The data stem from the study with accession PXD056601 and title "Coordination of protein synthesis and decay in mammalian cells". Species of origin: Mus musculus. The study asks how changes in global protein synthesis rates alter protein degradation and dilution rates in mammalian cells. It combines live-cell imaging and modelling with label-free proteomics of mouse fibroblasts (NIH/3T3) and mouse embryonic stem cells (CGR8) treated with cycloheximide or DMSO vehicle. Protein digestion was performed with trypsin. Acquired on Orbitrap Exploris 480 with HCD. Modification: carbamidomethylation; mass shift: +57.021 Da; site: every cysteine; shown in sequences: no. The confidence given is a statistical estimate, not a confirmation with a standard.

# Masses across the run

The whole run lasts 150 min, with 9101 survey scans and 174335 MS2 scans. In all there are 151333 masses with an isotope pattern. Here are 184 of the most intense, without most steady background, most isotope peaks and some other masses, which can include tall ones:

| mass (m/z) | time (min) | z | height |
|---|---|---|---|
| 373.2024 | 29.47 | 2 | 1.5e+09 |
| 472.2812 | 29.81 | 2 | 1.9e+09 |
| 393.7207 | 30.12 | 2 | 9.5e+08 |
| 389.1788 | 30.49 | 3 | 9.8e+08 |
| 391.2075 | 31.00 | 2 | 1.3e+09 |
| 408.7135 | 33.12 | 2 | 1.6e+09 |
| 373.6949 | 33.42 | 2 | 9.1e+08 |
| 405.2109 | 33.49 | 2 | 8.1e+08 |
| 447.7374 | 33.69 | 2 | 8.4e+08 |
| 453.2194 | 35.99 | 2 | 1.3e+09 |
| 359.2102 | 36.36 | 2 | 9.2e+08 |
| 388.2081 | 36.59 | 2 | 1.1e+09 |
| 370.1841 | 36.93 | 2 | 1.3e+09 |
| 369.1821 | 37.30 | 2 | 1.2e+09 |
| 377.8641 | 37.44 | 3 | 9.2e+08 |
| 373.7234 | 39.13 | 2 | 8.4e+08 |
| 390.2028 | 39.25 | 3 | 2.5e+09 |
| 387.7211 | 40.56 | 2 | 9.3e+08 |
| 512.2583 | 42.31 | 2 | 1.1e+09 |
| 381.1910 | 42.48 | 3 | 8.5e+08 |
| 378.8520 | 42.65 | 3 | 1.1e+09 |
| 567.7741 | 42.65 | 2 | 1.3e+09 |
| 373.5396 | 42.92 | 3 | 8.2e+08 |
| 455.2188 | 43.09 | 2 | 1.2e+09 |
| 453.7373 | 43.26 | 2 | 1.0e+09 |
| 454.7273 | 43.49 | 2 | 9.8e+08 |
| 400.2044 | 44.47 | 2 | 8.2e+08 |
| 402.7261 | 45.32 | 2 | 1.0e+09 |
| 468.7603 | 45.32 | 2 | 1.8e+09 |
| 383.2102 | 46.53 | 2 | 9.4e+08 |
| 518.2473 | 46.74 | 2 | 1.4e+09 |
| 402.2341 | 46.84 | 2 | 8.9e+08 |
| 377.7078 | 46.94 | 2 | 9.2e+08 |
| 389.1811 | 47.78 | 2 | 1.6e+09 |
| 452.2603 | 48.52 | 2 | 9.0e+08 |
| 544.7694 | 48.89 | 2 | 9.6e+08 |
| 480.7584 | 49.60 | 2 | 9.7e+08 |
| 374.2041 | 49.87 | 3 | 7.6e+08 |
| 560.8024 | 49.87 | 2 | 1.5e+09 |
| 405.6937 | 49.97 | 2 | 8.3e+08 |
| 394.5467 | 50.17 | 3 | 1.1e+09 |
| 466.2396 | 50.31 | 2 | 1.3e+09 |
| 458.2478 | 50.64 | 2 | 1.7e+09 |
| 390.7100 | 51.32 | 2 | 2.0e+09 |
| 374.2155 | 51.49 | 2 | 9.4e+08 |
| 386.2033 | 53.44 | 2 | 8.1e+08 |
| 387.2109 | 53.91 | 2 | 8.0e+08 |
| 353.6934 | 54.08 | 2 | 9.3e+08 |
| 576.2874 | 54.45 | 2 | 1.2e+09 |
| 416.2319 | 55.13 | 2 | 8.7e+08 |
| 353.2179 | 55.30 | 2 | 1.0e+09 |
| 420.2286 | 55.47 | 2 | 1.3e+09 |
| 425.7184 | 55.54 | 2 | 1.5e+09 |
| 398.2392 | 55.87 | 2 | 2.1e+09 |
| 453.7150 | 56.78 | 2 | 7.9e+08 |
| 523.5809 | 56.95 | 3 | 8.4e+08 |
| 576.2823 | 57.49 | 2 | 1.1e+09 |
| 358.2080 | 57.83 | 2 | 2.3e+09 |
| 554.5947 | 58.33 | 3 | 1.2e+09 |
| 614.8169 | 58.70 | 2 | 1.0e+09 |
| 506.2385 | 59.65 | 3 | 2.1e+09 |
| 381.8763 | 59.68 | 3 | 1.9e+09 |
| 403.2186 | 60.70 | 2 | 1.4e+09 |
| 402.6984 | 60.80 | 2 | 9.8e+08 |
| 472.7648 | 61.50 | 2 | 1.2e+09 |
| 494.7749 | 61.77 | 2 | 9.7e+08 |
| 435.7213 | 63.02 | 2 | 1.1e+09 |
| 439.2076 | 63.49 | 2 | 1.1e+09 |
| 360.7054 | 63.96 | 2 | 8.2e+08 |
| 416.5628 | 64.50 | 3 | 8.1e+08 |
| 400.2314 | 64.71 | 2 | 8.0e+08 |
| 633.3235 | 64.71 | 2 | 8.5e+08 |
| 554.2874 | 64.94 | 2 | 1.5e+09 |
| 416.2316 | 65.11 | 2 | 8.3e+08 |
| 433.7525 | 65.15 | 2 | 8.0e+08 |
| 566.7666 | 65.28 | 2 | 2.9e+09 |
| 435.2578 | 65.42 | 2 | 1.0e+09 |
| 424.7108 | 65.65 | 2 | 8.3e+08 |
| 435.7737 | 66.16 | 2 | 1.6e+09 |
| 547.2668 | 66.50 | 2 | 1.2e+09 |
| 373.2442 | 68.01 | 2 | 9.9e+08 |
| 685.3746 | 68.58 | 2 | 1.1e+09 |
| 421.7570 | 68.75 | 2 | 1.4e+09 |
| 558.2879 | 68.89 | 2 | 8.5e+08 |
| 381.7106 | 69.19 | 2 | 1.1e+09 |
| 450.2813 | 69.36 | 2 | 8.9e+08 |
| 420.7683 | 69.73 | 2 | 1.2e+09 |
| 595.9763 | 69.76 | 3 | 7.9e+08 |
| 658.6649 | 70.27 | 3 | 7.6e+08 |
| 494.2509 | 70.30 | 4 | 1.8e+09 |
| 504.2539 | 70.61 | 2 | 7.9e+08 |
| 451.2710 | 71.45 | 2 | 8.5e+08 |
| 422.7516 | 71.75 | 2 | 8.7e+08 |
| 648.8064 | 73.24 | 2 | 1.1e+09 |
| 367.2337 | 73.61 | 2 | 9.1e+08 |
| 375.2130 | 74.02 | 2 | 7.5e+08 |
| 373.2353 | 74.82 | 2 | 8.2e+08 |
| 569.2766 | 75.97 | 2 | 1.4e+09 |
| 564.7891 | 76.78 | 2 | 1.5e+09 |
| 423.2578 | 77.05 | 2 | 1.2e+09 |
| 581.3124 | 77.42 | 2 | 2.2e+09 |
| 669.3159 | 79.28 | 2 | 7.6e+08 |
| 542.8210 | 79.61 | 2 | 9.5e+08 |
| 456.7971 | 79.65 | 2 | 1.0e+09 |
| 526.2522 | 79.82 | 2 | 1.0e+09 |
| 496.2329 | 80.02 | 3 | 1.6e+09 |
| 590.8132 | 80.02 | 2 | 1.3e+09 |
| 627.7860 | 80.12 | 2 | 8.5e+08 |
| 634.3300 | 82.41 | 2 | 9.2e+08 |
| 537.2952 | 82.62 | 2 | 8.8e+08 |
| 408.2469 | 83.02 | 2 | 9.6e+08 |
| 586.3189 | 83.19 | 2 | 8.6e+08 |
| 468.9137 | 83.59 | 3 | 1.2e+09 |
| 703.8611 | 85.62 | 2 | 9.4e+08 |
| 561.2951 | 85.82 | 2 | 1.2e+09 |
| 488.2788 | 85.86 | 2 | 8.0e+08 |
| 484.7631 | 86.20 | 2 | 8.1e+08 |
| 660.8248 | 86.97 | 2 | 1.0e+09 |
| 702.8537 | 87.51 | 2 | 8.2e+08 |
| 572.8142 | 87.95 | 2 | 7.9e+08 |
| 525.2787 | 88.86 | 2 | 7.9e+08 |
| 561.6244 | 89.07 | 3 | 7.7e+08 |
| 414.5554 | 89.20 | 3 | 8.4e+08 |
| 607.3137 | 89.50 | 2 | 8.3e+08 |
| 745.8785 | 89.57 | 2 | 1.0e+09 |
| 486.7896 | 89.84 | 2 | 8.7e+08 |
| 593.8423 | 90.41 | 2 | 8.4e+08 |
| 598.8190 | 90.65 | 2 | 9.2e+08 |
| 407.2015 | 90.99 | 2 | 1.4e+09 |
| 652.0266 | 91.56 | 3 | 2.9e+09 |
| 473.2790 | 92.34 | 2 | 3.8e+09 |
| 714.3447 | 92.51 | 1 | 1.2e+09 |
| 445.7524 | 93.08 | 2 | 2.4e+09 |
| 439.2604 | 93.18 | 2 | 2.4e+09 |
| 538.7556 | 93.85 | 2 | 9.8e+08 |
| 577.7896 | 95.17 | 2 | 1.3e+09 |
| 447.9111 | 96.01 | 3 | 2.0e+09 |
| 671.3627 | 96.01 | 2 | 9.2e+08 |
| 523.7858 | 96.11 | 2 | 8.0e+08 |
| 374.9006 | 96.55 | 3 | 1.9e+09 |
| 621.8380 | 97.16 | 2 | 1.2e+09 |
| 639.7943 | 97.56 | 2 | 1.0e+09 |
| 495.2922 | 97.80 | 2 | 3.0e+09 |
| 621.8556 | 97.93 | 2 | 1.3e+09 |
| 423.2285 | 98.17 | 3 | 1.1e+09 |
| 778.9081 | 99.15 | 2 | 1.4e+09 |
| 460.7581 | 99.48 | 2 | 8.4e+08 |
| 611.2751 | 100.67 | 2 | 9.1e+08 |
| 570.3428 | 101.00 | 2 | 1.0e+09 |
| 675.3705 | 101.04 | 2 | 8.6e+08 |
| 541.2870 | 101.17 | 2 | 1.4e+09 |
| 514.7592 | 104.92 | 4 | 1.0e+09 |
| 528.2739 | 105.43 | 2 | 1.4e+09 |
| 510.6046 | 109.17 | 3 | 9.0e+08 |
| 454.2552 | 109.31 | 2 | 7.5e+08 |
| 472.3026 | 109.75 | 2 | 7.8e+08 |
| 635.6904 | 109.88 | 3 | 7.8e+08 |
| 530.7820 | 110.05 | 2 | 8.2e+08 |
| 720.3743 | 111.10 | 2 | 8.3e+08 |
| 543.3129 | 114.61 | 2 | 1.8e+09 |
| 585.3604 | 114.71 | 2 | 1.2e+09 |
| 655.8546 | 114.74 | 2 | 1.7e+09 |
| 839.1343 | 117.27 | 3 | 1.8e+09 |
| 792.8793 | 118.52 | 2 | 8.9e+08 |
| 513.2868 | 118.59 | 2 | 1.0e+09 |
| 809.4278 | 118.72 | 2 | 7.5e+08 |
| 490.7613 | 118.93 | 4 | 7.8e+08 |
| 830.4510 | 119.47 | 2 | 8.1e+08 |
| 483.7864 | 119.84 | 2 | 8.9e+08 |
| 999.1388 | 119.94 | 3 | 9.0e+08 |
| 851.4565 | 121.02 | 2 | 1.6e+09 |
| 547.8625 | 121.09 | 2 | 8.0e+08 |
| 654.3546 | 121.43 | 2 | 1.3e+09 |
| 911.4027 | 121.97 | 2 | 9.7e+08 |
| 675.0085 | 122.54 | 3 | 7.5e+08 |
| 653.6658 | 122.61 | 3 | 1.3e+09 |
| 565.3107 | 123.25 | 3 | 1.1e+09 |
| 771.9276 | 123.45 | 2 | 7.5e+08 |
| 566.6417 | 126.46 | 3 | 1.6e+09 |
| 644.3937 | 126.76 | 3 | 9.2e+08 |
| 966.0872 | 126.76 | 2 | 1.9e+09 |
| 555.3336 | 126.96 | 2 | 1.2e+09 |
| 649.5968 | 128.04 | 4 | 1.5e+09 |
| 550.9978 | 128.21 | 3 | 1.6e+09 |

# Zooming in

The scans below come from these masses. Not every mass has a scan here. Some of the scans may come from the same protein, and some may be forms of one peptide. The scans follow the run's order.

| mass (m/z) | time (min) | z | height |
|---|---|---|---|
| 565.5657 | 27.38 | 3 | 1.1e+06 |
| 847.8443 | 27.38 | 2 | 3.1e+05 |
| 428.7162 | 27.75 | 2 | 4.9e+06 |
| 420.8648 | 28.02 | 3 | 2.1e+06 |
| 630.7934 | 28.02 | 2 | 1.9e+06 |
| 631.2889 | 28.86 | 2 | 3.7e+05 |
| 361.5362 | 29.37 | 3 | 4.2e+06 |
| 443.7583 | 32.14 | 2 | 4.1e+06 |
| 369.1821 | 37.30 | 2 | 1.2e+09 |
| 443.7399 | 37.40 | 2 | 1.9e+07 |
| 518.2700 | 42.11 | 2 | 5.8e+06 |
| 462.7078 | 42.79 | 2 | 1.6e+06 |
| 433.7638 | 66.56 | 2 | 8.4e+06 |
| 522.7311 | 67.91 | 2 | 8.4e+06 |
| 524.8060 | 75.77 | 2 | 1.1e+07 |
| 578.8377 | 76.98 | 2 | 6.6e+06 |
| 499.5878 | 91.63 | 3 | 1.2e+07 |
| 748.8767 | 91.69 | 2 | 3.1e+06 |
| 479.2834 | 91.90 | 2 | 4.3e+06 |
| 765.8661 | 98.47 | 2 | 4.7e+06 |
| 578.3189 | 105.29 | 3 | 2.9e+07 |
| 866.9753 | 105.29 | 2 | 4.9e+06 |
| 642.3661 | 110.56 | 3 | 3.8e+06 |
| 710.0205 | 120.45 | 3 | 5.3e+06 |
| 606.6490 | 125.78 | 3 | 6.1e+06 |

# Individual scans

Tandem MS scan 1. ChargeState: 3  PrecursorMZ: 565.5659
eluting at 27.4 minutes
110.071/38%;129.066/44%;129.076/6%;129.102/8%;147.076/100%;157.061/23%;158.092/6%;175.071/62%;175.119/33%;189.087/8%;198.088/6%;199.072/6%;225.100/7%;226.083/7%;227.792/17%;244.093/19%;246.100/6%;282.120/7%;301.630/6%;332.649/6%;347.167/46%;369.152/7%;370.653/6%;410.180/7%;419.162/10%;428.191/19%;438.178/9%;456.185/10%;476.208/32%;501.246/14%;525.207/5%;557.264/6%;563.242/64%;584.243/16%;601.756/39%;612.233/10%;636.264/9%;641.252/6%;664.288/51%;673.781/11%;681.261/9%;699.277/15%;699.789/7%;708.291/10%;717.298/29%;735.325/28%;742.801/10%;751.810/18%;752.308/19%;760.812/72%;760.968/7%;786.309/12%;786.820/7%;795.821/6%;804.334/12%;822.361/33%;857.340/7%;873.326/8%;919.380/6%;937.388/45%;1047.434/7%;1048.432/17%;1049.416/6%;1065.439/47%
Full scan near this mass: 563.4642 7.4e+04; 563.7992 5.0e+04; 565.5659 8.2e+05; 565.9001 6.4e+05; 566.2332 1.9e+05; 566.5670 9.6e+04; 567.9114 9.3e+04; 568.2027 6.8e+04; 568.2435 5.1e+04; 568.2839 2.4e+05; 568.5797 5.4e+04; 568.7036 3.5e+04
Fragment ions: {"175.119": "y1", "347.167": "y3", "476.208": "y4", "563.242": "y5", "282.120": "y5++", "664.288": "y6", "332.649": "y6++", "735.325": "y7", "822.361": "y8", "937.388": "y9", "1065.439": "y10", "601.756": "y11++", "673.781": "y13++", "717.298": "y14++", "760.812": "y15++", "804.334": "y16++", "175.071": "b2", "873.326": "b9", "158.092": "y1-NH3", "919.380": "y9-H2O", "1047.434": "y10-H2O", "636.264": "y12-H2O++", "708.291": "y14-H2O++", "751.810": "y15-H2O++", "752.308": "y15-NH3++", "795.821": "y16-NH3++", "157.061": "b2-H2O", "244.093": "b3-H2O", "612.233": "b7-H2O", "370.653": "b8-H2O++", "147.076": "a2", "189.087": "TS internal", "225.100": "SH internal", "369.152": "SGSH internal", "410.180": "GSHQ internal", "110.071": "H immonium"}
Likeliest peptide: SSSSGSHQDSATSEGDR
ID confidence: very strong, 99%
Protein: CDKN2A-interacting protein (Cdkn2aip, Q8BI72)

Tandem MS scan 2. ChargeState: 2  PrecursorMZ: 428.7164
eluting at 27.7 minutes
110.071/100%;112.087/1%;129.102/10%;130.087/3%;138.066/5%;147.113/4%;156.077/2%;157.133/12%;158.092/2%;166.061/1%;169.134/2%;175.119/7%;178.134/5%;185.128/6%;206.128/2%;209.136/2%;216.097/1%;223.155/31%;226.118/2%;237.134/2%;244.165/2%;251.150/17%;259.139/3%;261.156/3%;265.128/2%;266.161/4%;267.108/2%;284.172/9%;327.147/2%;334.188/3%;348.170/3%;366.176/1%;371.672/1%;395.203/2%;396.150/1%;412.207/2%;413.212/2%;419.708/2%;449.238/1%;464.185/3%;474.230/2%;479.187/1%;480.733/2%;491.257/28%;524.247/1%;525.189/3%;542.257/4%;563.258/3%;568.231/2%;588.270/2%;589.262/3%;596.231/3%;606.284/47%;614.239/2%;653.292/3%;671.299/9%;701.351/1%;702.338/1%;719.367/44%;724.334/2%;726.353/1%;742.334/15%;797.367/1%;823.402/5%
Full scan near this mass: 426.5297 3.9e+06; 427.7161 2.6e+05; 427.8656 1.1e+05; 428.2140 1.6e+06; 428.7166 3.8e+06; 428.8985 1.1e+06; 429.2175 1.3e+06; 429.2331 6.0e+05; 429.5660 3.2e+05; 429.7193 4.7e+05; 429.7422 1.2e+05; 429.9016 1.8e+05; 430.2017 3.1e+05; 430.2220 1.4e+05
Fragment ions: {"175.119": "y1", "491.257": "y4", "606.284": "y5", "719.367": "y6", "251.150": "b2", "366.176": "b3", "158.092": "y1-NH3", "259.139": "y2-NH3", "474.230": "y4-NH3", "588.270": "y5-H2O", "589.262": "y5-NH3", "701.351": "y6-H2O", "702.338": "y6-NH3", "348.170": "b3-H2O", "563.258": "b5-H2O", "223.155": "a2", "419.708": "p-H2O++", "216.097": "SQ internal", "110.071": "H immonium", "112.087": "R-NH3 immonium"}
Likeliest peptide: HLDSQTR
ID confidence: very strong, 99%
Protein: Disks large-associated protein 5 (Dlgap5, Q8K4R9)

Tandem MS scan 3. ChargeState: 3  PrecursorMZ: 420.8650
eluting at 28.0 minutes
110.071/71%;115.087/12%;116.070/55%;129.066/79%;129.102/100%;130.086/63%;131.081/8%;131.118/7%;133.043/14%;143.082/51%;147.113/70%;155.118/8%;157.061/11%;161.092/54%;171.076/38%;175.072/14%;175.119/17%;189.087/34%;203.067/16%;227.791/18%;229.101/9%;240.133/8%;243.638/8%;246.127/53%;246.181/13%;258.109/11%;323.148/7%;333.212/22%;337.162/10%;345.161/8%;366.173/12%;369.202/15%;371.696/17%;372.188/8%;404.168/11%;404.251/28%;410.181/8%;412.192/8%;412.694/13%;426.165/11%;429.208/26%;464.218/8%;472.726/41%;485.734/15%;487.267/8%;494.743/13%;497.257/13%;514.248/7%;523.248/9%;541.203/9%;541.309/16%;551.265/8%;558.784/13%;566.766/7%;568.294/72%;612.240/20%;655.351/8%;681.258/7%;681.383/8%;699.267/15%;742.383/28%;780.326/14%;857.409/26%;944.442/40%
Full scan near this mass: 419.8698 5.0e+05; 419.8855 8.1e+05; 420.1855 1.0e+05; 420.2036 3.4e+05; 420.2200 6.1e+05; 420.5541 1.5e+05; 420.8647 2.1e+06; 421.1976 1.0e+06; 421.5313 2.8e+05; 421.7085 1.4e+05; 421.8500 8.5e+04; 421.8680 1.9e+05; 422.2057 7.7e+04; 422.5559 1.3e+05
Fragment ions: {"147.113": "y1", "246.181": "y2", "333.212": "y3", "404.251": "y4", "541.309": "y5", "655.351": "y6", "742.383": "y7", "371.696": "y7++", "857.409": "y8", "429.208": "y8++", "944.442": "y9", "472.726": "y9++", "523.248": "y10++", "566.766": "y11++", "129.066": "b2", "129.102": "y1-H2O", "130.086": "y1-NH3", "514.248": "y10-H2O++", "161.092": "ST-CO internal", "171.076": "ST-H2O internal", "175.072": "SD-CO internal", "189.087": "ST internal", "203.067": "SD internal", "323.148": "NHA internal", "410.181": "SNHA internal", "110.071": "H immonium"}
Likeliest peptide: GASTSDSNHASVK
ID confidence: very strong, 99%
Protein: Disks large-associated protein 5 (Dlgap5, Q8K4R9)
Probable second peptide in the scan: CLAQHGR, charge 2, m/z 421.21; its peaks: y1 175.119, b3 345.161, y3 369.202, y4 497.257, y5 568.294

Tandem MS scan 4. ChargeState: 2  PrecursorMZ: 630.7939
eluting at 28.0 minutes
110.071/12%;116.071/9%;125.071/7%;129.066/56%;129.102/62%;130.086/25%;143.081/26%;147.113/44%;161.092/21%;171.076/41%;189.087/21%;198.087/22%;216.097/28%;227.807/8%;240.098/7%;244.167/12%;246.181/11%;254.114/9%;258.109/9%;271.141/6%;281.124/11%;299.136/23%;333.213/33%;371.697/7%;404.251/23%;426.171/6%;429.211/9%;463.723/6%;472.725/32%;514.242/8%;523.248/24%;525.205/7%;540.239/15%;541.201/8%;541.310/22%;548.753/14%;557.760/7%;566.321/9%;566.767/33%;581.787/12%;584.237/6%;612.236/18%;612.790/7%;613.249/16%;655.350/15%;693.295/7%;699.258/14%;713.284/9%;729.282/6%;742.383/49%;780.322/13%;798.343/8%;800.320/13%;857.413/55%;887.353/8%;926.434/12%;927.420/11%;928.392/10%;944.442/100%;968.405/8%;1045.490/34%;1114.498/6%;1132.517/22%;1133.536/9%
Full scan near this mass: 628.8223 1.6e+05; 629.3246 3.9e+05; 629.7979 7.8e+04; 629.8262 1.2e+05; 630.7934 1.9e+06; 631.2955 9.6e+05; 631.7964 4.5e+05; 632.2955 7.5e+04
Same neutral mass as scan 3, in a different charge state and at about the same time. Recurring here: that scan's y7, y7++, y8, y8++, y9, y9++, y10++ and y11++.
Fragment ions: {"147.113": "y1", "246.181": "y2", "333.213": "y3", "404.251": "y4", "541.310": "y5", "655.350": "y6", "742.383": "y7", "371.697": "y7++", "857.413": "y8", "429.211": "y8++", "944.442": "y9", "472.725": "y9++", "1045.490": "y10", "523.248": "y10++", "1132.517": "y11", "566.767": "y11++", "129.066": "b2", "216.097": "b3", "129.102": "y1-H2O", "130.086": "y1-NH3", "926.434": "y9-H2O", "927.420": "y9-NH3", "463.723": "y9-H2O++", "514.242": "y10-H2O++", "557.760": "y11-H2O++", "198.087": "b3-H2O", "299.136": "b4-H2O", "161.092": "ST-CO internal", "171.076": "ST-H2O internal", "189.087": "ST internal", "110.071": "H immonium"}
Likeliest peptide: GASTSDSNHASVK
ID confidence: very strong, 99%
Protein: Disks large-associated protein 5 (Dlgap5, Q8K4R9)

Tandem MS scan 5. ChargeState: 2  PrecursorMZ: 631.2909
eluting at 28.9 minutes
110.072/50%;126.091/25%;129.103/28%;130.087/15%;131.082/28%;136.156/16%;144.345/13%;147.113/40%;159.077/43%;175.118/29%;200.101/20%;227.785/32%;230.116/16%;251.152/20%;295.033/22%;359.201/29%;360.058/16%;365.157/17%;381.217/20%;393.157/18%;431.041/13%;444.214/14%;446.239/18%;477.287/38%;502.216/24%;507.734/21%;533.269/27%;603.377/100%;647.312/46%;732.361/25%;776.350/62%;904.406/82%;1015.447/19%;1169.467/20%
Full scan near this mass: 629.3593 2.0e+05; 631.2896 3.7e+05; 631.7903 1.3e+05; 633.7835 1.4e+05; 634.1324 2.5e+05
Fragment ions: {"175.118": "y1", "359.201": "y3", "446.239": "y4", "533.269": "y5", "647.312": "y6", "776.350": "y7", "904.406": "y8", "159.077": "b2", "230.116": "b3", "1015.447": "y9-NH3", "507.734": "y9-H2O++", "131.082": "a2"}
Likeliest peptide: SAAQQENSSPSR
ID confidence: very strong, 99%
Protein: CDKN2A-interacting protein (Cdkn2aip, Q8BI72)

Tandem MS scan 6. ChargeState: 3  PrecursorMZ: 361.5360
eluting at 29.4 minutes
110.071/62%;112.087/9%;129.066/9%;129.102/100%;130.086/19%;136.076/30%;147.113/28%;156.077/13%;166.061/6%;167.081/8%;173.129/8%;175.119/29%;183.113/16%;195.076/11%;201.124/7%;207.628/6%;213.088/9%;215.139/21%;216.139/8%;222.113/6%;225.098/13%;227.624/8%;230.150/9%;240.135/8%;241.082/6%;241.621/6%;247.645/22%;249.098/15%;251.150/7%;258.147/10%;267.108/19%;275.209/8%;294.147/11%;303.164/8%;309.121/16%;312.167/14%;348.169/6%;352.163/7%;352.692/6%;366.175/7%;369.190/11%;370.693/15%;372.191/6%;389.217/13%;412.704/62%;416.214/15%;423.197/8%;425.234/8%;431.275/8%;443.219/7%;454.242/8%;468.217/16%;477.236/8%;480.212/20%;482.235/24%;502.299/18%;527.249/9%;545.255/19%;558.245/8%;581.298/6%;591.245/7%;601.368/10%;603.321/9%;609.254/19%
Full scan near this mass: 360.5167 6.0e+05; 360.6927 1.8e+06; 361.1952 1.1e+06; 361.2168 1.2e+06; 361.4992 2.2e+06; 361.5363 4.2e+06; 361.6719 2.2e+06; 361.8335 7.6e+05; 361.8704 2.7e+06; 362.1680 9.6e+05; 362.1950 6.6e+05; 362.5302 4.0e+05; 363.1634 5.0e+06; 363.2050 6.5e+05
Fragment ions: {"147.113": "y1", "389.217": "y3", "502.299": "y4", "601.368": "y5", "482.235": "b4", "241.621": "b4++", "581.298": "b5", "129.102": "y1-H2O", "130.086": "y1-NH3", "258.147": "y2-NH3", "372.191": "y3-NH3", "425.234": "y7-H2O++", "454.242": "a4", "348.169": "EHV-H2O internal", "366.175": "EHV internal", "110.071": "H immonium"}
Likeliest peptide: SKEHVLNQK
ID confidence: very strong, 99%
Protein: Disks large-associated protein 5 (Dlgap5, Q8K4R9)

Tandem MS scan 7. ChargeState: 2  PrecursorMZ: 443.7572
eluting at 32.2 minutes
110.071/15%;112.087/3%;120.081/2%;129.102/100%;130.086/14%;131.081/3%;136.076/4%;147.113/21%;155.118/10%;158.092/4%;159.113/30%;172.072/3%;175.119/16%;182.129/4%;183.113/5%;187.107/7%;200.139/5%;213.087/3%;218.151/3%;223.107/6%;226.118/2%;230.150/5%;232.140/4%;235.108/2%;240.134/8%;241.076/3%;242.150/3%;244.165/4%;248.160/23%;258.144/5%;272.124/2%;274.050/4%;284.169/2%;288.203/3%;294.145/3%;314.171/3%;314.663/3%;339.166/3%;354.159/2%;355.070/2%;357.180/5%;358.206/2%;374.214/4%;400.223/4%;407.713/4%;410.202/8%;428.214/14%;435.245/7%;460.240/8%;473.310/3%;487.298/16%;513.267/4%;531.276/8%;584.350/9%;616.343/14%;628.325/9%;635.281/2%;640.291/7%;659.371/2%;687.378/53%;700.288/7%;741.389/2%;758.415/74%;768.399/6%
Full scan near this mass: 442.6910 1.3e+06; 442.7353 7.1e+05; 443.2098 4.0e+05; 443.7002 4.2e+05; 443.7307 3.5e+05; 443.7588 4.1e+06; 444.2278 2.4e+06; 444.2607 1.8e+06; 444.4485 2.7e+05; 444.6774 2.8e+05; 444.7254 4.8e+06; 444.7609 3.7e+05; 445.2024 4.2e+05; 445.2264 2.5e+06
Fragment ions: {"175.119": "y1", "374.214": "y3", "487.298": "y4", "616.343": "y5", "687.378": "y6", "758.415": "y7", "200.139": "b2", "400.223": "b4", "158.092": "y1-NH3", "741.389": "y7-NH3", "182.129": "b2-H2O", "183.113": "b2-NH3", "435.245": "p-NH3++", "272.124": "AAE internal", "314.171": "AEL internal", "112.087": "R-NH3 immonium"}
Likeliest peptide: KAAELQAR
ID confidence: very strong, 99%
Protein: U4/U6 small nuclear ribonucleoprotein Prp3 (Prpf3, Q922U1)

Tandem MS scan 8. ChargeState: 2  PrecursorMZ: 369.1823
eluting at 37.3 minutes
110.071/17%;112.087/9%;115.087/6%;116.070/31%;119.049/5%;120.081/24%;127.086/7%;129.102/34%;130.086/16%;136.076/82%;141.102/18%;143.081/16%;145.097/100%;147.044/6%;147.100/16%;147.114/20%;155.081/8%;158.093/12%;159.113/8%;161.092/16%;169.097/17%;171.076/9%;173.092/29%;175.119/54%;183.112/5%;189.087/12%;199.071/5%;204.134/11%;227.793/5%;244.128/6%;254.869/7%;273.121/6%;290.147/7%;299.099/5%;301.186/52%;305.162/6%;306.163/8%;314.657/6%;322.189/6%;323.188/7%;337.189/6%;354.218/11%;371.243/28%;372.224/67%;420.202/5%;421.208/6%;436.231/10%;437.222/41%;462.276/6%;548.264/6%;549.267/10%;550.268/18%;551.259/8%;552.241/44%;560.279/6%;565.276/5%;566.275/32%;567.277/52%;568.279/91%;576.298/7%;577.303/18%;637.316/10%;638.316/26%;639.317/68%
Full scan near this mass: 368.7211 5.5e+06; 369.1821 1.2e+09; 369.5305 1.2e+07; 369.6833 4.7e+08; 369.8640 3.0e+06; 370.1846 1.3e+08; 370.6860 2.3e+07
Fragment ions: -
Likeliest peptide: unassigned

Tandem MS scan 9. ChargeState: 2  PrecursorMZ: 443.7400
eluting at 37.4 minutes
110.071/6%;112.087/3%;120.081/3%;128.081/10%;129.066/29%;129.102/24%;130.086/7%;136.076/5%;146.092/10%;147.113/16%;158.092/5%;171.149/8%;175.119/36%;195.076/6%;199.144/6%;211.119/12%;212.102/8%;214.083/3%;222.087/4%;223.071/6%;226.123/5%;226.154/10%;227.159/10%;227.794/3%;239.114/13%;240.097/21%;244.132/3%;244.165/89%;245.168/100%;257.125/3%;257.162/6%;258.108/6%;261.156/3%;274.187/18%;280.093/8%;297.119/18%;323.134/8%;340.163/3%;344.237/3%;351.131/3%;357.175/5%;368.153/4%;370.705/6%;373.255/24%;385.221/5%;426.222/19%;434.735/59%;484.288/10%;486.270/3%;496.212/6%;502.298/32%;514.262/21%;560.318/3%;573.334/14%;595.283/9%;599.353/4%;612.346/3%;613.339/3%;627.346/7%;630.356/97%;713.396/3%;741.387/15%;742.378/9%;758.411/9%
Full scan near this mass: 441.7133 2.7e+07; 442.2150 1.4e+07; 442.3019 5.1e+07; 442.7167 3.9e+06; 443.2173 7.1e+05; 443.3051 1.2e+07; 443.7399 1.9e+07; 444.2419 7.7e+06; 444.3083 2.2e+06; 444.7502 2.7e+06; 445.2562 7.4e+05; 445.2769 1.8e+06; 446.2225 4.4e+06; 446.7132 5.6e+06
Fragment ions: {"175.119": "y1", "274.187": "y2", "373.255": "y3", "502.298": "y4", "573.334": "y5", "630.356": "y6", "758.411": "y7", "257.125": "b2", "158.092": "y1-NH3", "257.162": "y2-NH3", "484.288": "y4-H2O", "612.346": "y6-H2O", "741.387": "y7-NH3", "370.705": "y7-H2O++", "239.114": "b2-H2O", "240.097": "b2-NH3", "297.119": "b3-NH3", "368.153": "b4-NH3", "496.212": "b5-H2O", "595.283": "b6-H2O", "434.735": "p-H2O++", "129.066": "GA internal", "171.149": "VV-CO internal", "199.144": "VV internal", "258.108": "GAE internal", "357.175": "GAEV internal", "112.087": "R-NH3 immonium"}
Likeliest peptide: QQGAEVVR
ID confidence: very strong, 99%
Protein: NmrA-like family domain-containing protein 1 (Nmral1, Q8K2T1)

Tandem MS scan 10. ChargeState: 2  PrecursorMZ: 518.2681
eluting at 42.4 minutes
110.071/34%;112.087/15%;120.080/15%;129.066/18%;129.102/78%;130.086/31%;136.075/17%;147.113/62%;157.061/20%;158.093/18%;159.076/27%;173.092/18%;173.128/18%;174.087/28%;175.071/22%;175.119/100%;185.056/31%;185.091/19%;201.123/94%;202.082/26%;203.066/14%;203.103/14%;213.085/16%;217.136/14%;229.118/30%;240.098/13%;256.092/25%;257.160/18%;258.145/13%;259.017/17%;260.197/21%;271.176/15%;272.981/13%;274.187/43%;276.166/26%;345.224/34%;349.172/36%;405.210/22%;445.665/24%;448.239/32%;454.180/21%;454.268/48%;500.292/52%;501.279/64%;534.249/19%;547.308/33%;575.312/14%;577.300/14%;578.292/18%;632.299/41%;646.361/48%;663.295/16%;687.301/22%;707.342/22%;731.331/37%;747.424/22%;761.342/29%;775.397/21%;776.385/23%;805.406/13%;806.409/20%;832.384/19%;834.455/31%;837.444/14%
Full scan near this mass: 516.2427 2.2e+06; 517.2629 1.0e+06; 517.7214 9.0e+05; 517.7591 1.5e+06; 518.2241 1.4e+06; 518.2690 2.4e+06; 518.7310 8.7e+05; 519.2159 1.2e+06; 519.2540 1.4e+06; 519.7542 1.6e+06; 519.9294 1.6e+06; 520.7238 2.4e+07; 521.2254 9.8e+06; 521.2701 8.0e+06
Fragment ions: {"147.113": "y1", "349.172": "y3", "448.239": "y4", "547.308": "y5", "747.424": "y7", "834.455": "y8", "202.082": "b2", "129.102": "y1-H2O", "130.086": "y1-NH3", "185.056": "b2-NH3", "174.087": "a2"}
Likeliest peptide: NSSTVVVSDK
ID confidence: very strong, 99%
Protein: Serine/threonine-protein phosphatase 1 regulatory subunit 10 (Ppp1r10, Q80W00)

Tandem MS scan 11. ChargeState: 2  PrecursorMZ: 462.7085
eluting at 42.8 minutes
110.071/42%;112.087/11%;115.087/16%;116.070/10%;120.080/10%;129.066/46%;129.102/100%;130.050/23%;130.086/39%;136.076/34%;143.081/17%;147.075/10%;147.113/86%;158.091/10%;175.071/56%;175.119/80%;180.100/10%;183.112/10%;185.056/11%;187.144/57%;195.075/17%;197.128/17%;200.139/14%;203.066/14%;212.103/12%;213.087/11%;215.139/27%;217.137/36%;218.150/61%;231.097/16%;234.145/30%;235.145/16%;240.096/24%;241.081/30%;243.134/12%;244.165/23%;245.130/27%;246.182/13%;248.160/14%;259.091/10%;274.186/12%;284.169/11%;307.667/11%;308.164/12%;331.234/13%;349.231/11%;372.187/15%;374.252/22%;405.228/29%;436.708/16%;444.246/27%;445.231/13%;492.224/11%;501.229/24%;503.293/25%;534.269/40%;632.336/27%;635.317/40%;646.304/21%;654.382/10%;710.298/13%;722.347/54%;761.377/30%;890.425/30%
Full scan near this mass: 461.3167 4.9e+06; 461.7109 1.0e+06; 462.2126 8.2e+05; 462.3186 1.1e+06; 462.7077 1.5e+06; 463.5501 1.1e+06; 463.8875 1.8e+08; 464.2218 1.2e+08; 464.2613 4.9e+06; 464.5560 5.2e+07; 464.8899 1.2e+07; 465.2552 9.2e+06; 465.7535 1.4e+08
Fragment ions: {"175.119": "y1", "274.186": "y2", "405.228": "y3", "534.269": "y4", "635.317": "y5", "722.347": "y6", "203.066": "b2", "158.091": "y1-NH3", "185.056": "b2-H2O", "175.071": "a2", "112.087": "R-NH3 immonium"}
Likeliest peptide: DSSTEMVR
ID confidence: very strong, 99%
Protein: Disks large-associated protein 5 (Dlgap5, Q8K4R9)

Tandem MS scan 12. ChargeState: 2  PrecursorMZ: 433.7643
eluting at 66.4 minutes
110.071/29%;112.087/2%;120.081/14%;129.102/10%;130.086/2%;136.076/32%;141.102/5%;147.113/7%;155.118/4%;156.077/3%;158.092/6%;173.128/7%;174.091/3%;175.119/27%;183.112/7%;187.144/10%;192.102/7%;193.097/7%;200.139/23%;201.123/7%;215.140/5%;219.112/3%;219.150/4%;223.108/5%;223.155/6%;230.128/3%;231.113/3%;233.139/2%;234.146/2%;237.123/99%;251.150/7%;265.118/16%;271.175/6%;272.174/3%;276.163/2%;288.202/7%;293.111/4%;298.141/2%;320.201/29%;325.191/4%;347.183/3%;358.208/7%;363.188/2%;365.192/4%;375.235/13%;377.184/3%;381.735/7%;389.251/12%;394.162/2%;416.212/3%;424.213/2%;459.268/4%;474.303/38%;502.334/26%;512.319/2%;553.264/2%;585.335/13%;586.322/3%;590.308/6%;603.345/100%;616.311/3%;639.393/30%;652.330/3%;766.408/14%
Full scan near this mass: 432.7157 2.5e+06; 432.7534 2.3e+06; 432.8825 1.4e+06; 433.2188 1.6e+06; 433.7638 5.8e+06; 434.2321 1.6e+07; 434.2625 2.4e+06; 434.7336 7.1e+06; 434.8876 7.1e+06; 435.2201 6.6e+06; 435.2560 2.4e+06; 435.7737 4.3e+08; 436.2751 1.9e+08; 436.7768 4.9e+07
Fragment ions: {"175.119": "y1", "288.202": "y2", "389.251": "y3", "502.334": "y4", "639.393": "y5", "320.201": "y5++", "365.192": "b3", "158.092": "y1-NH3", "271.175": "y2-NH3", "347.183": "b3-H2O", "200.139": "a2", "110.071": "H immonium", "112.087": "R-NH3 immonium"}
Likeliest peptide: NIHLTLR
ID confidence: very strong, 98%
Protein: NmrA-like family domain-containing protein 1 (Nmral1, Q8K2T1)
Probable second peptide in the scan: TYEVSLR, charge 2, m/z 434.23; its peaks: b2 265.118, y3 375.235, b3 394.162, y4 474.303, y5 603.345, y6 766.408

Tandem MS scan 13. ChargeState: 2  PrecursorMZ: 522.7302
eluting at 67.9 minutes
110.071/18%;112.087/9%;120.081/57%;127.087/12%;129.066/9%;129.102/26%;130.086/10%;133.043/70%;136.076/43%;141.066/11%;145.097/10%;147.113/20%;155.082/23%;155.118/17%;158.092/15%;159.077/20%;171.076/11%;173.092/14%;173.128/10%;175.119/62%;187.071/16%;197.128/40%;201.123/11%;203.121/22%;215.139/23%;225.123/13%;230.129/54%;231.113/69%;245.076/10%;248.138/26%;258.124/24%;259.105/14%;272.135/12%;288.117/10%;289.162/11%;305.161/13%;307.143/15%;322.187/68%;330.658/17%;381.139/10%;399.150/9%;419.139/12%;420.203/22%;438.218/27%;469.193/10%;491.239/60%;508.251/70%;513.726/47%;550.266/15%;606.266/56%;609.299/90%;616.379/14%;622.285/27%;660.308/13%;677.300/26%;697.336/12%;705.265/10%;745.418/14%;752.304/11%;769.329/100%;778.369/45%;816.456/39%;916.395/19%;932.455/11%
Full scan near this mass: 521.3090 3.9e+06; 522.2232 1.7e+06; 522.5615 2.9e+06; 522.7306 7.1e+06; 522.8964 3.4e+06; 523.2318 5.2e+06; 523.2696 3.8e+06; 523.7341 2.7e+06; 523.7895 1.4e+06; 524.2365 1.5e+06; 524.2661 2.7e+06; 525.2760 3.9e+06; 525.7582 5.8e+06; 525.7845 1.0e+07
Fragment ions: {"175.119": "y1", "322.187": "y2", "508.251": "y4", "609.299": "y5", "769.329": "y6", "916.395": "y7", "158.092": "y1-NH3", "305.161": "y2-NH3", "752.304": "y6-NH3", "258.124": "b2-H2O", "259.105": "b2-NH3", "419.139": "b3-NH3", "705.265": "b6-H2O", "248.138": "a2", "513.726": "p-H2O++", "288.117": "TGE internal", "112.087": "R-NH3 immonium", "120.081": "F immonium", "133.043": "C(cam) immonium"}
Likeliest peptide: QFCTGEFR
ID confidence: very strong, 99%
Protein: Peptidyl-prolyl cis-trans isomerase H (Ppih, Q9D868)
Probable second peptide in the scan: ELEDATETADAMNR, charge 3, m/z 522.56; its peaks: y2 289.162, y3 420.203, y4 491.239, y5 606.266, y6 677.300

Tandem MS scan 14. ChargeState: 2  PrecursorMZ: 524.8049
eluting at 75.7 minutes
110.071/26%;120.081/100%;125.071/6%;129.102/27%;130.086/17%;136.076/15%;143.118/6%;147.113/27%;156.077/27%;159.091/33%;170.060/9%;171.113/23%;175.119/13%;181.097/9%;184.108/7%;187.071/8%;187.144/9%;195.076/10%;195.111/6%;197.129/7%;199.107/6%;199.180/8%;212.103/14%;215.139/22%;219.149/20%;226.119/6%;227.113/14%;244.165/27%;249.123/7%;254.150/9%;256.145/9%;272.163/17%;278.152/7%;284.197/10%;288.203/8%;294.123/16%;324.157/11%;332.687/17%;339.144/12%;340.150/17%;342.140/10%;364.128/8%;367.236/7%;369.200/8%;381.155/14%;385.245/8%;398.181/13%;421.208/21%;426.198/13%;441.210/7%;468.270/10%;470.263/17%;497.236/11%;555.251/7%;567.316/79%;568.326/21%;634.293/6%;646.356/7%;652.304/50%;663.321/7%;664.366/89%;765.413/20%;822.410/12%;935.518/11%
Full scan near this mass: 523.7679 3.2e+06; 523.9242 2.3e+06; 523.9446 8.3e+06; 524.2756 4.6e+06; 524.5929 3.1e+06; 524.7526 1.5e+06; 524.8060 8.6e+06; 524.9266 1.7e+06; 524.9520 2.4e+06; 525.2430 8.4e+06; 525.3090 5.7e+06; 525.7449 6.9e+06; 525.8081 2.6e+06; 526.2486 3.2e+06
Fragment ions: {"147.113": "y1", "244.165": "y2", "470.263": "y4", "567.316": "y5", "664.366": "y6", "332.687": "y6++", "765.413": "y7", "935.518": "y9", "171.113": "b2", "284.197": "b3", "385.245": "b4", "129.102": "y1-H2O", "130.086": "y1-NH3", "646.356": "y6-H2O", "367.236": "b4-H2O", "143.118": "a2", "254.150": "GLT-H2O internal", "272.163": "GLT internal", "324.157": "PPE internal", "421.208": "PPPE internal"}
Likeliest peptide: LGLTPPPEPK
ID confidence: very strong, 99%
Protein: U4/U6 small nuclear ribonucleoprotein Prp3 (Prpf3, Q922U1)

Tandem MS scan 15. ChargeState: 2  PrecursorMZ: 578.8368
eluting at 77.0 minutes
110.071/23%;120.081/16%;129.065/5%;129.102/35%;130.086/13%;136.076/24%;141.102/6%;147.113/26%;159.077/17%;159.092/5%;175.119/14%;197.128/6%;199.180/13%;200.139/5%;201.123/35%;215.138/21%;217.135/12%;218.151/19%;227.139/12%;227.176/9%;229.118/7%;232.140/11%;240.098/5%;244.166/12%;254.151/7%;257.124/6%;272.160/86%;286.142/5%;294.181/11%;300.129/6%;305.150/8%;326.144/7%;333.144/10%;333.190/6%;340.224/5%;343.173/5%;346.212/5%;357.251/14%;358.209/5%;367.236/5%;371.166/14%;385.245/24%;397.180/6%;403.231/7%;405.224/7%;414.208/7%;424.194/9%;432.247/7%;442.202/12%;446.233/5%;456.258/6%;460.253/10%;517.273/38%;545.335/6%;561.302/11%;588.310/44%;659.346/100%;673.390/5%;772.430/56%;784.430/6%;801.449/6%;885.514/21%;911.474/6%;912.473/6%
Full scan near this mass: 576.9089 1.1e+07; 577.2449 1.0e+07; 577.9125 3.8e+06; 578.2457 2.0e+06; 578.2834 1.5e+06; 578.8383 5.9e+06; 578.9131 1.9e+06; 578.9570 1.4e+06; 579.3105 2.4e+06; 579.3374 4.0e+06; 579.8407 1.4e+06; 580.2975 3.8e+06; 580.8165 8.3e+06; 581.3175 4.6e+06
Fragment ions: {"147.113": "y1", "218.151": "y2", "346.212": "y4", "403.231": "y5", "460.253": "y6", "517.273": "y7", "588.310": "y8", "659.346": "y9", "772.430": "y10", "885.514": "y11", "159.077": "b2", "272.160": "b3", "385.245": "b4", "129.102": "y1-H2O", "130.086": "y1-NH3", "200.139": "y2-H2O", "201.123": "y2-NH3", "286.142": "y8-NH3++", "254.151": "b3-H2O", "367.236": "b4-H2O", "244.166": "a3", "357.251": "a4", "129.065": "AG internal", "199.180": "LL-CO internal", "227.176": "LL internal", "257.124": "AAGG internal"}
Likeliest peptide: TGLLIAAGGGGAAK
ID confidence: very strong, 99%
Protein: Guanine nucleotide-exchange factor SEC12 (Preb, Q9WUQ2)

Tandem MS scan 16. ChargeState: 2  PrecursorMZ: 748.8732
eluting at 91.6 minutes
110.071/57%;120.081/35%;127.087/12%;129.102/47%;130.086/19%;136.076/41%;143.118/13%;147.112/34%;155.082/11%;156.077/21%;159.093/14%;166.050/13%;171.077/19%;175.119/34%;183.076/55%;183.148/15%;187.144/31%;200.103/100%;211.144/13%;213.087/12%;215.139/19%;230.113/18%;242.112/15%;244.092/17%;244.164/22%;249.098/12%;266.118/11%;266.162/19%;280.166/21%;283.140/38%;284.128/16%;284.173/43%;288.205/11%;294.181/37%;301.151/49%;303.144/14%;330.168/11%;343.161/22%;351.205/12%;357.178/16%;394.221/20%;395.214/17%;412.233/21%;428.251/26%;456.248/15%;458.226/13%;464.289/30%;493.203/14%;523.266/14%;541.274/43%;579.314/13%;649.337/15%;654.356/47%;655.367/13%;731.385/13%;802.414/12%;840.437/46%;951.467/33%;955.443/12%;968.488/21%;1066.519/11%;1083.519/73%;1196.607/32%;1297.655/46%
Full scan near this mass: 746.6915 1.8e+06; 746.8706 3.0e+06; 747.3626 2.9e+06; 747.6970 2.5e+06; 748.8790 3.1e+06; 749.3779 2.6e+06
Fragment ions: {"147.112": "y1", "284.173": "y2", "412.233": "y3", "541.274": "y4", "654.356": "y5", "840.437": "y6", "968.488": "y7", "1083.519": "y8", "1196.607": "y9", "1297.655": "y10", "649.337": "y10++", "200.103": "b2", "301.151": "b3", "129.102": "y1-H2O", "130.086": "y1-NH3", "266.162": "y2-H2O", "394.221": "y3-H2O", "523.266": "y4-H2O", "951.467": "y7-NH3", "183.076": "b2-NH3", "283.140": "b3-H2O", "284.128": "b3-NH3", "187.144": "TL-CO internal", "215.139": "TL internal", "230.113": "QT internal", "244.092": "DQ internal", "330.168": "TLD internal", "357.178": "LDQ internal", "458.226": "QTLD internal", "110.071": "H immonium", "159.093": "W immonium"}
Likeliest peptide: AQTLDQWLEQHK
ID confidence: strong, 90%
Protein: NmrA-like family domain-containing protein 1 (Nmral1, Q8K2T1)

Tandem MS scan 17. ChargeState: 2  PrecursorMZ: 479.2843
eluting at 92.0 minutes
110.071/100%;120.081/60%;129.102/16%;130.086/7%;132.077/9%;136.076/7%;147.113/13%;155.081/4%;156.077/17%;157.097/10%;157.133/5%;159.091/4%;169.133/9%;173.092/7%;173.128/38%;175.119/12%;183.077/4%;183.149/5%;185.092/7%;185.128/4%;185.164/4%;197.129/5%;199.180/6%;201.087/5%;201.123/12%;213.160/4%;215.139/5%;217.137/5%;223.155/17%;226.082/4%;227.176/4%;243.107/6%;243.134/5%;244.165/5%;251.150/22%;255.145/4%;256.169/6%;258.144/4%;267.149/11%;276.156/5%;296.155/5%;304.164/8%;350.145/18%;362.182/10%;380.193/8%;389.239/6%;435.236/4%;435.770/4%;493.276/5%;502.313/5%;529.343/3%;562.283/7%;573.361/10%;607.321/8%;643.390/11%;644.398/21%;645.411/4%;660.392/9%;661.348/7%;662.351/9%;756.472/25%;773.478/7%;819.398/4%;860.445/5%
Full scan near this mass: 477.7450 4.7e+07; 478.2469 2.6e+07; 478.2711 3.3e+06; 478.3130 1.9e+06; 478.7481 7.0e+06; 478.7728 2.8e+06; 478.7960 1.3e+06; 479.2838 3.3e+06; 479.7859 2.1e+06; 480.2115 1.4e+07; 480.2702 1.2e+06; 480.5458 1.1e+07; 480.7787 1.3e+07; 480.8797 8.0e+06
Fragment ions: {"147.113": "y1", "276.156": "y2", "389.239": "y3", "573.361": "y5", "644.398": "y6", "201.087": "b2", "129.102": "y1-H2O", "130.086": "y1-NH3", "258.144": "y2-H2O", "183.077": "b2-H2O", "173.092": "a2"}
Likeliest peptide: EAIAALLEK
ID confidence: strong, 90%

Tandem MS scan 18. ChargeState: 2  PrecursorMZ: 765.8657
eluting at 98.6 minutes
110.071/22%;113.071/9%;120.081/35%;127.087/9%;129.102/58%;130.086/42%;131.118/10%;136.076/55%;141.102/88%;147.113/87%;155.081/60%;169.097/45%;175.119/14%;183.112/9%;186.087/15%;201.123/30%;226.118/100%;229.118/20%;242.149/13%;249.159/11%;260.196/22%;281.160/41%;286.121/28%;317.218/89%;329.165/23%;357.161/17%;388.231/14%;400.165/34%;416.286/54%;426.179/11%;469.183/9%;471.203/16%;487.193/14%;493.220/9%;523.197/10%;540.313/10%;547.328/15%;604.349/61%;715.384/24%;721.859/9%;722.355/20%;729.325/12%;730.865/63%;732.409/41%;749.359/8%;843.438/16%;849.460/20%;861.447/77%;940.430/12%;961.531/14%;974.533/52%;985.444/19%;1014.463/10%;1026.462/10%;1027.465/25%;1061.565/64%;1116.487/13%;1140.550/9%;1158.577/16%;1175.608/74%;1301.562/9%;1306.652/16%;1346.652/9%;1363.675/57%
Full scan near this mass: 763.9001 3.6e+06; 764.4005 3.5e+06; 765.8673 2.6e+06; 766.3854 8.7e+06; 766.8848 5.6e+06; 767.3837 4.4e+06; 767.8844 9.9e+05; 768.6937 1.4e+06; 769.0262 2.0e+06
Fragment ions: {"147.113": "y1", "260.196": "y2", "317.218": "y3", "416.286": "y4", "547.328": "y5", "604.349": "y6", "732.409": "y7", "861.447": "y8", "974.533": "y9", "1061.565": "y10", "1158.577": "y11", "169.097": "b2", "226.118": "b3", "129.102": "y1-H2O", "130.086": "y1-NH3", "715.384": "y7-NH3", "843.438": "y8-H2O", "141.102": "a2", "127.087": "PG-CO internal", "155.081": "PG internal", "183.112": "SL-H2O internal", "186.087": "QG internal", "201.123": "SL internal"}
Likeliest peptide: APGM[+15.9949]N[-17.0265]SLEQGMVGLK
ID confidence: moderate, 70%
Protein: YTH domain-containing family protein 1 (Ythdf1, P59326), if the peptide is right

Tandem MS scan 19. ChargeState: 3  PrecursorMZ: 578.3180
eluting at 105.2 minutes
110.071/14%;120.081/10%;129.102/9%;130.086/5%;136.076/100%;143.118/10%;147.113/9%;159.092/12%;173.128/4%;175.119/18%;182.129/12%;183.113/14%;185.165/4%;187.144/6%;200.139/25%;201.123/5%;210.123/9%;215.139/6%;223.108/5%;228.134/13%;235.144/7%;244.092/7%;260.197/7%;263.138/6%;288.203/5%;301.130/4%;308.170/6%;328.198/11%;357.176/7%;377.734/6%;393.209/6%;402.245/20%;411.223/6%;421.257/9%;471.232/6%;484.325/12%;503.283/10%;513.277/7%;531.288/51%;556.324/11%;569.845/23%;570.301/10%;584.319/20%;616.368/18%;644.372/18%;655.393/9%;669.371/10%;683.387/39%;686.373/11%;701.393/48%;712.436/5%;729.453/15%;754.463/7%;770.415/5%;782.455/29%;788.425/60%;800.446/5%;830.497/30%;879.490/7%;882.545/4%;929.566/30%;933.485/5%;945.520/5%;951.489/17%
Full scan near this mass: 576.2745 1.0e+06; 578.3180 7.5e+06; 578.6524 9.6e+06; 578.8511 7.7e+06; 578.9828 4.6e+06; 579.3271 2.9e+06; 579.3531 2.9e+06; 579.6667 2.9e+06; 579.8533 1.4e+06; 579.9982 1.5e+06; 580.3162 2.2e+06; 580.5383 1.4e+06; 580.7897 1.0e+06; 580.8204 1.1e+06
Fragment ions: {"175.119": "y1", "288.203": "y2", "402.245": "y3", "531.288": "y4", "644.372": "y5", "701.393": "y6", "788.425": "y7", "951.489": "y8", "421.257": "b4", "584.319": "b5", "683.387": "b6", "782.455": "b7", "945.520": "b8", "513.277": "y4-H2O", "770.415": "y7-H2O", "933.485": "y8-H2O", "143.118": "a2", "556.324": "a5", "655.393": "a6", "754.463": "a7", "235.144": "YV-CO internal", "244.092": "EN internal", "263.138": "YV internal", "301.130": "HY internal", "308.170": "GLH internal", "357.176": "LEN internal", "471.232": "GLHY internal", "110.071": "H immonium", "136.076": "Y immonium"}
Likeliest peptide: LGLHYVVYSGLENIR
ID confidence: very strong, 99%
Protein: NmrA-like family domain-containing protein 1 (Nmral1, Q8K2T1)
Probable second peptide in the scan: QVVTLLNELK, charge 2, m/z 578.85; its peaks: y1 147.113, b2 228.134, y2 260.197, y4 503.283, y5 616.368, y6 729.453, y7 830.497, y8 929.566

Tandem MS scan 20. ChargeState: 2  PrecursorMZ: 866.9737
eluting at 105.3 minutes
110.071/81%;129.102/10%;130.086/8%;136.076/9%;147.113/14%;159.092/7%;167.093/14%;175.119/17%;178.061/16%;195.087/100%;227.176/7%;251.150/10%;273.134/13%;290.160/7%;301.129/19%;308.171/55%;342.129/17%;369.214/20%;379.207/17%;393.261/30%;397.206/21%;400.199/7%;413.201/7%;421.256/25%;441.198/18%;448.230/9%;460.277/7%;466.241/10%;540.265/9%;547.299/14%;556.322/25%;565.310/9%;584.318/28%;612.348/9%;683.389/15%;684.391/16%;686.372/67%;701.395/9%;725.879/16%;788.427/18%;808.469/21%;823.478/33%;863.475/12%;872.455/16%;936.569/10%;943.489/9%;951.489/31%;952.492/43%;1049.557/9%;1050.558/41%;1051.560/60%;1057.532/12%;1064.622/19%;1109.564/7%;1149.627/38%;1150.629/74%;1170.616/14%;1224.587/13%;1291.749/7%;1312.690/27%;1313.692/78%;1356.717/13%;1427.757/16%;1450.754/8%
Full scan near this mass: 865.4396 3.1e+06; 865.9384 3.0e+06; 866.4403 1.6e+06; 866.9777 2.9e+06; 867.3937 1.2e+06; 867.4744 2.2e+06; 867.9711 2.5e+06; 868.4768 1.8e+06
Same neutral mass as scan 19, at another charge and at about the same time. Recurring here: scan 19's b4, b5, b6, y1, y6, y7 and y8.
Fragment ions: {"175.119": "y1", "701.395": "y6", "788.427": "y7", "951.489": "y8", "1050.558": "y9", "1149.627": "y10", "1312.690": "y11", "421.256": "b4", "584.318": "b5", "683.389": "b6", "1313.692": "b12-H2O", "393.261": "a4", "556.322": "a5", "400.199": "HYV internal", "110.071": "H immonium", "136.076": "Y immonium"}
Likeliest peptide: LGLHYVVYSGLENIR
ID confidence: strong, 90%
Next best: LGHLYVVYSGLENIR, very weak, 5%
The order of two neighbouring residues is in doubt.
Protein: NmrA-like family domain-containing protein 1 (Nmral1, Q8K2T1)
Probable second peptide in the scan: GHIASVLNAWPEDVVK, charge 2, m/z 867.96; its peaks: y1 147.113, b2 195.087, b3 308.171, b4 379.207, y4 460.277, b5 466.241, b6 565.310, y6 686.372, b9 863.475, y7 872.455, y8 943.489, b10 1049.557, y9 1057.532, y10 1170.616, y12 1356.717, y13 1427.757

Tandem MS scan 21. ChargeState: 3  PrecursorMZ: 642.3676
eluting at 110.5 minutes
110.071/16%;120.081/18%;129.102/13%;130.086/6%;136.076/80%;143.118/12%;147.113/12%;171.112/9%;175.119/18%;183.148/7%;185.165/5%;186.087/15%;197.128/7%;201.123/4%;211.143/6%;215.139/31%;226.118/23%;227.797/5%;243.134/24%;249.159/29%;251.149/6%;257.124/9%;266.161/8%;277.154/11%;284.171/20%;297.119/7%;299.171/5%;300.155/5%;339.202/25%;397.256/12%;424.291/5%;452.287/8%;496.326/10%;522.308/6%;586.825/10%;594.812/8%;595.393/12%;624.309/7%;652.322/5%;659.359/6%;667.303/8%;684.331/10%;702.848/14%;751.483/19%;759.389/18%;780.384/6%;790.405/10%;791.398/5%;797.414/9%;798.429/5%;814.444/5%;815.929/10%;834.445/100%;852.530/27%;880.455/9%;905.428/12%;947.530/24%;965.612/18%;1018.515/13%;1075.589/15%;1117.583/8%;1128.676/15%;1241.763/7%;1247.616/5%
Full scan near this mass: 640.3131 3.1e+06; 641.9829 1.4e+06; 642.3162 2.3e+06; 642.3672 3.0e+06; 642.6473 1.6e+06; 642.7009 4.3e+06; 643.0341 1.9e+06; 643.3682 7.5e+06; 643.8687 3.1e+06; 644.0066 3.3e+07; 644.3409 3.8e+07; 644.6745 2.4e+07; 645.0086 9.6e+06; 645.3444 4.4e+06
Fragment ions: {"147.113": "y1", "284.171": "y2", "397.256": "y3", "496.326": "y4", "595.393": "y5", "751.483": "y7", "852.530": "y8", "965.612": "y9", "1128.676": "y10", "1241.763": "y11", "243.134": "b2", "684.331": "b7", "797.414": "b8", "129.102": "y1-H2O", "130.086": "y1-NH3", "266.161": "y2-H2O", "667.303": "b7-NH3", "780.384": "b8-NH3", "215.139": "a2", "257.124": "ANA internal", "299.171": "GQL internal", "110.071": "H immonium", "136.076": "Y immonium"}
Likeliest peptide: IEANAGQLYLTGVVVLHK
ID confidence: very strong, 99%
Protein: U4/U6 small nuclear ribonucleoprotein Prp3 (Prpf3, Q922U1)
Probable second peptide in the scan: LPQLPITNFSR, charge 2, m/z 643.37; its peaks: y1 175.119, b2 211.143, b3 339.202, b4 452.287, y5 624.309, y7 834.445, y8 947.530, y9 1075.589

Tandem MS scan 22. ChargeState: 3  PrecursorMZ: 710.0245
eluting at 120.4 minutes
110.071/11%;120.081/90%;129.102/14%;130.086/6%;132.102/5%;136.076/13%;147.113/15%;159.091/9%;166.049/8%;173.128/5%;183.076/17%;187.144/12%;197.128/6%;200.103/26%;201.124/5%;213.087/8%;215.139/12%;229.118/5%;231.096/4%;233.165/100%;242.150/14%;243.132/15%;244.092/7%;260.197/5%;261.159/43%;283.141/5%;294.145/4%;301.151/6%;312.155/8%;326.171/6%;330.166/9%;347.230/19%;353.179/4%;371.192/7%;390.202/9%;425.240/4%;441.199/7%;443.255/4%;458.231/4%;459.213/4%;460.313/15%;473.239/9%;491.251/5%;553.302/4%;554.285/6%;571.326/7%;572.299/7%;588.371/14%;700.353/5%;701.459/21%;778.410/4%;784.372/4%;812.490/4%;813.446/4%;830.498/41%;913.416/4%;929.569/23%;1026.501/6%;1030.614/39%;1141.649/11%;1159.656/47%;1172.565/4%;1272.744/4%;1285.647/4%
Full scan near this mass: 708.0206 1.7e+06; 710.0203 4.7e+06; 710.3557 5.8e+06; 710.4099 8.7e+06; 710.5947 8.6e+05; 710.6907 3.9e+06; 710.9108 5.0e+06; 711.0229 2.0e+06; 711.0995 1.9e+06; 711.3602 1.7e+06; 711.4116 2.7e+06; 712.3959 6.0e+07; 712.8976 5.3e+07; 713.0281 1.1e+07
Compared with scan 16, this peptide measures about 631.32 Da heavier. Recurring here: that scan's b2 and b3. Shifted by that mass: scan 16's y5 to 1285.647 (y11 here).
Fragment ions: {"132.102": "y1", "778.410": "y7", "458.231": "y8++", "1172.565": "y10", "1285.647": "y11", "200.103": "b2", "301.151": "b3", "242.150": "y2-H2O", "243.132": "y2-NH3", "1026.501": "y9-NH3", "183.076": "b2-NH3", "283.141": "b3-H2O", "312.155": "TLD-H2O internal", "330.166": "TLD internal", "353.179": "LEQ-H2O internal", "371.192": "LEQ internal", "110.071": "H immonium", "120.081": "F immonium", "159.091": "W immonium"}
Likeliest peptide: AQTLDQWLEQHKGDFAQL
ID confidence: strong, 90%
Protein: NmrA-like family domain-containing protein 1 (Nmral1, Q8K2T1)

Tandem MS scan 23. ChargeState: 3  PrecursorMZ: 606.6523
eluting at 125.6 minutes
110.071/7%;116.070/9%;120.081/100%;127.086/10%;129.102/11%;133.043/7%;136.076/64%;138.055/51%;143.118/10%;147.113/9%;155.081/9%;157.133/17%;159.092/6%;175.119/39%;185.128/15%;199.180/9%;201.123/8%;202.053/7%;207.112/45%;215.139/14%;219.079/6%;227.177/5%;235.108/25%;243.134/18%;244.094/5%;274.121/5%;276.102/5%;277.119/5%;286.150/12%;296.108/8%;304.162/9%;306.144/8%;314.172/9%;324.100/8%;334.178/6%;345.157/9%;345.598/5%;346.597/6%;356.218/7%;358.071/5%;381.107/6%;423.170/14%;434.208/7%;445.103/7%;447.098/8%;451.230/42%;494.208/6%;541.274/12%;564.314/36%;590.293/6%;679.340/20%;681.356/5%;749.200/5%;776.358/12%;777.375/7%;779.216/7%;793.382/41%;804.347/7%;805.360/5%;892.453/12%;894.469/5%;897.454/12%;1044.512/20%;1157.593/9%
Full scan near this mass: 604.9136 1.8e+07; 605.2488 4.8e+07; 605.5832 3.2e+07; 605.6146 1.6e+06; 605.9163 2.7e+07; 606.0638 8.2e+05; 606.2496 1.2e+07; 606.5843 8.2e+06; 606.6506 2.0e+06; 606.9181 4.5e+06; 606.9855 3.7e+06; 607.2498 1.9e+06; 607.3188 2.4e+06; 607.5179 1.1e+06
Fragment ions: {"147.113": "y1", "541.274": "y5", "1044.512": "y9", "1157.593": "y10", "235.108": "b2", "306.144": "b3", "129.102": "y1-H2O", "201.123": "y2-NH3", "207.112": "a2", "314.172": "ALE internal", "356.218": "LEL internal", "110.071": "H immonium", "120.081": "F immonium", "136.076": "Y immonium"}
Likeliest peptide: AYALELLFDQLHEGAK
ID confidence: strong, 90%
Protein: Protein-L-isoaspartate(D-aspartate) O-methyltransferase (Pcmt1, P23506)

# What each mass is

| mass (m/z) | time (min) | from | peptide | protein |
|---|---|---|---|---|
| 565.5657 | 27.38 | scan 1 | SSSSGSHQDSATSEGDR | Cdkn2aip |
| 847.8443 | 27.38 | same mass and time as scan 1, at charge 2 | SSSSGSHQDSATSEGDR | Cdkn2aip |
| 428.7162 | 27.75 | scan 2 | HLDSQTR | Dlgap5 |
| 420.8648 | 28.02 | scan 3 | GASTSDSNHASVK | Dlgap5 |
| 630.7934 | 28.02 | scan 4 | GASTSDSNHASVK | Dlgap5 |
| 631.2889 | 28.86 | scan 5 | SAAQQENSSPSR | Cdkn2aip |
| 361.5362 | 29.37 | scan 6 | SKEHVLNQK | Dlgap5 |
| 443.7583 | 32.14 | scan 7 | KAAELQAR | Prpf3 |
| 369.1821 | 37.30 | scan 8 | no label | - |
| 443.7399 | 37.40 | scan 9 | QQGAEVVR | Nmral1 |
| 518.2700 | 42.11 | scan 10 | NSSTVVVSDK | Ppp1r10 |
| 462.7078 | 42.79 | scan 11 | DSSTEMVR | Dlgap5 |
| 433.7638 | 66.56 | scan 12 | NIHLTLR | Nmral1 |
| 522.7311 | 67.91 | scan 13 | QFCTGEFR | Ppih |
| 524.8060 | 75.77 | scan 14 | LGLTPPPEPK | Prpf3 |
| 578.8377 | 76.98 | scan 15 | TGLLIAAGGGGAAK | Preb |
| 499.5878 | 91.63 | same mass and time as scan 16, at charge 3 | AQTLDQWLEQHK | Nmral1 |
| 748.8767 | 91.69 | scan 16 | AQTLDQWLEQHK | Nmral1 |
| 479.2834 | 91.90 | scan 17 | EAIAALLEK | - |
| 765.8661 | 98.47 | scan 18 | APGM[+15.9949]N[-17.0265]SLEQGMVGLK (uncertain) | Ythdf1, if the peptide is right |
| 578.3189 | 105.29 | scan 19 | LGLHYVVYSGLENIR | Nmral1 |
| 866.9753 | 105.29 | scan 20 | LGLHYVVYSGLENIR | Nmral1 |
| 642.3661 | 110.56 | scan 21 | IEANAGQLYLTGVVVLHK | Prpf3 |
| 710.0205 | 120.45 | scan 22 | AQTLDQWLEQHKGDFAQL | Nmral1 |
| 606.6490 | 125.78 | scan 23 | AYALELLFDQLHEGAK | Pcmt1 |

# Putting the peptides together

- Scans 1 and 5: 2 peptides of CDKN2A-interacting protein (Cdkn2aip, Q8BI72). These scans cover residues 161-172 and 187-203 of its 563 residues.
- Scans 2, 3, 4, 6 and 11: 4 peptides of Disks large-associated protein 5 (Dlgap5, Q8K4R9). These scans cover residues 13-20, 269-275 and 374-395 of its 808 residues.
- Scans 7, 14 and 21: 3 peptides of U4/U6 small nuclear ribonucleoprotein Prp3 (Prpf3, Q922U1). These scans cover residues 205-212, 466-475 and 560-577 of its 683 residues.
- Scans 9, 12, 16, 19, 20 and 22: 5 peptides of NmrA-like family domain-containing protein 1 (Nmral1, Q8K2T1). These scans cover residues 49-56, 114-128, 281-287 and 292-309 of its 309 residues.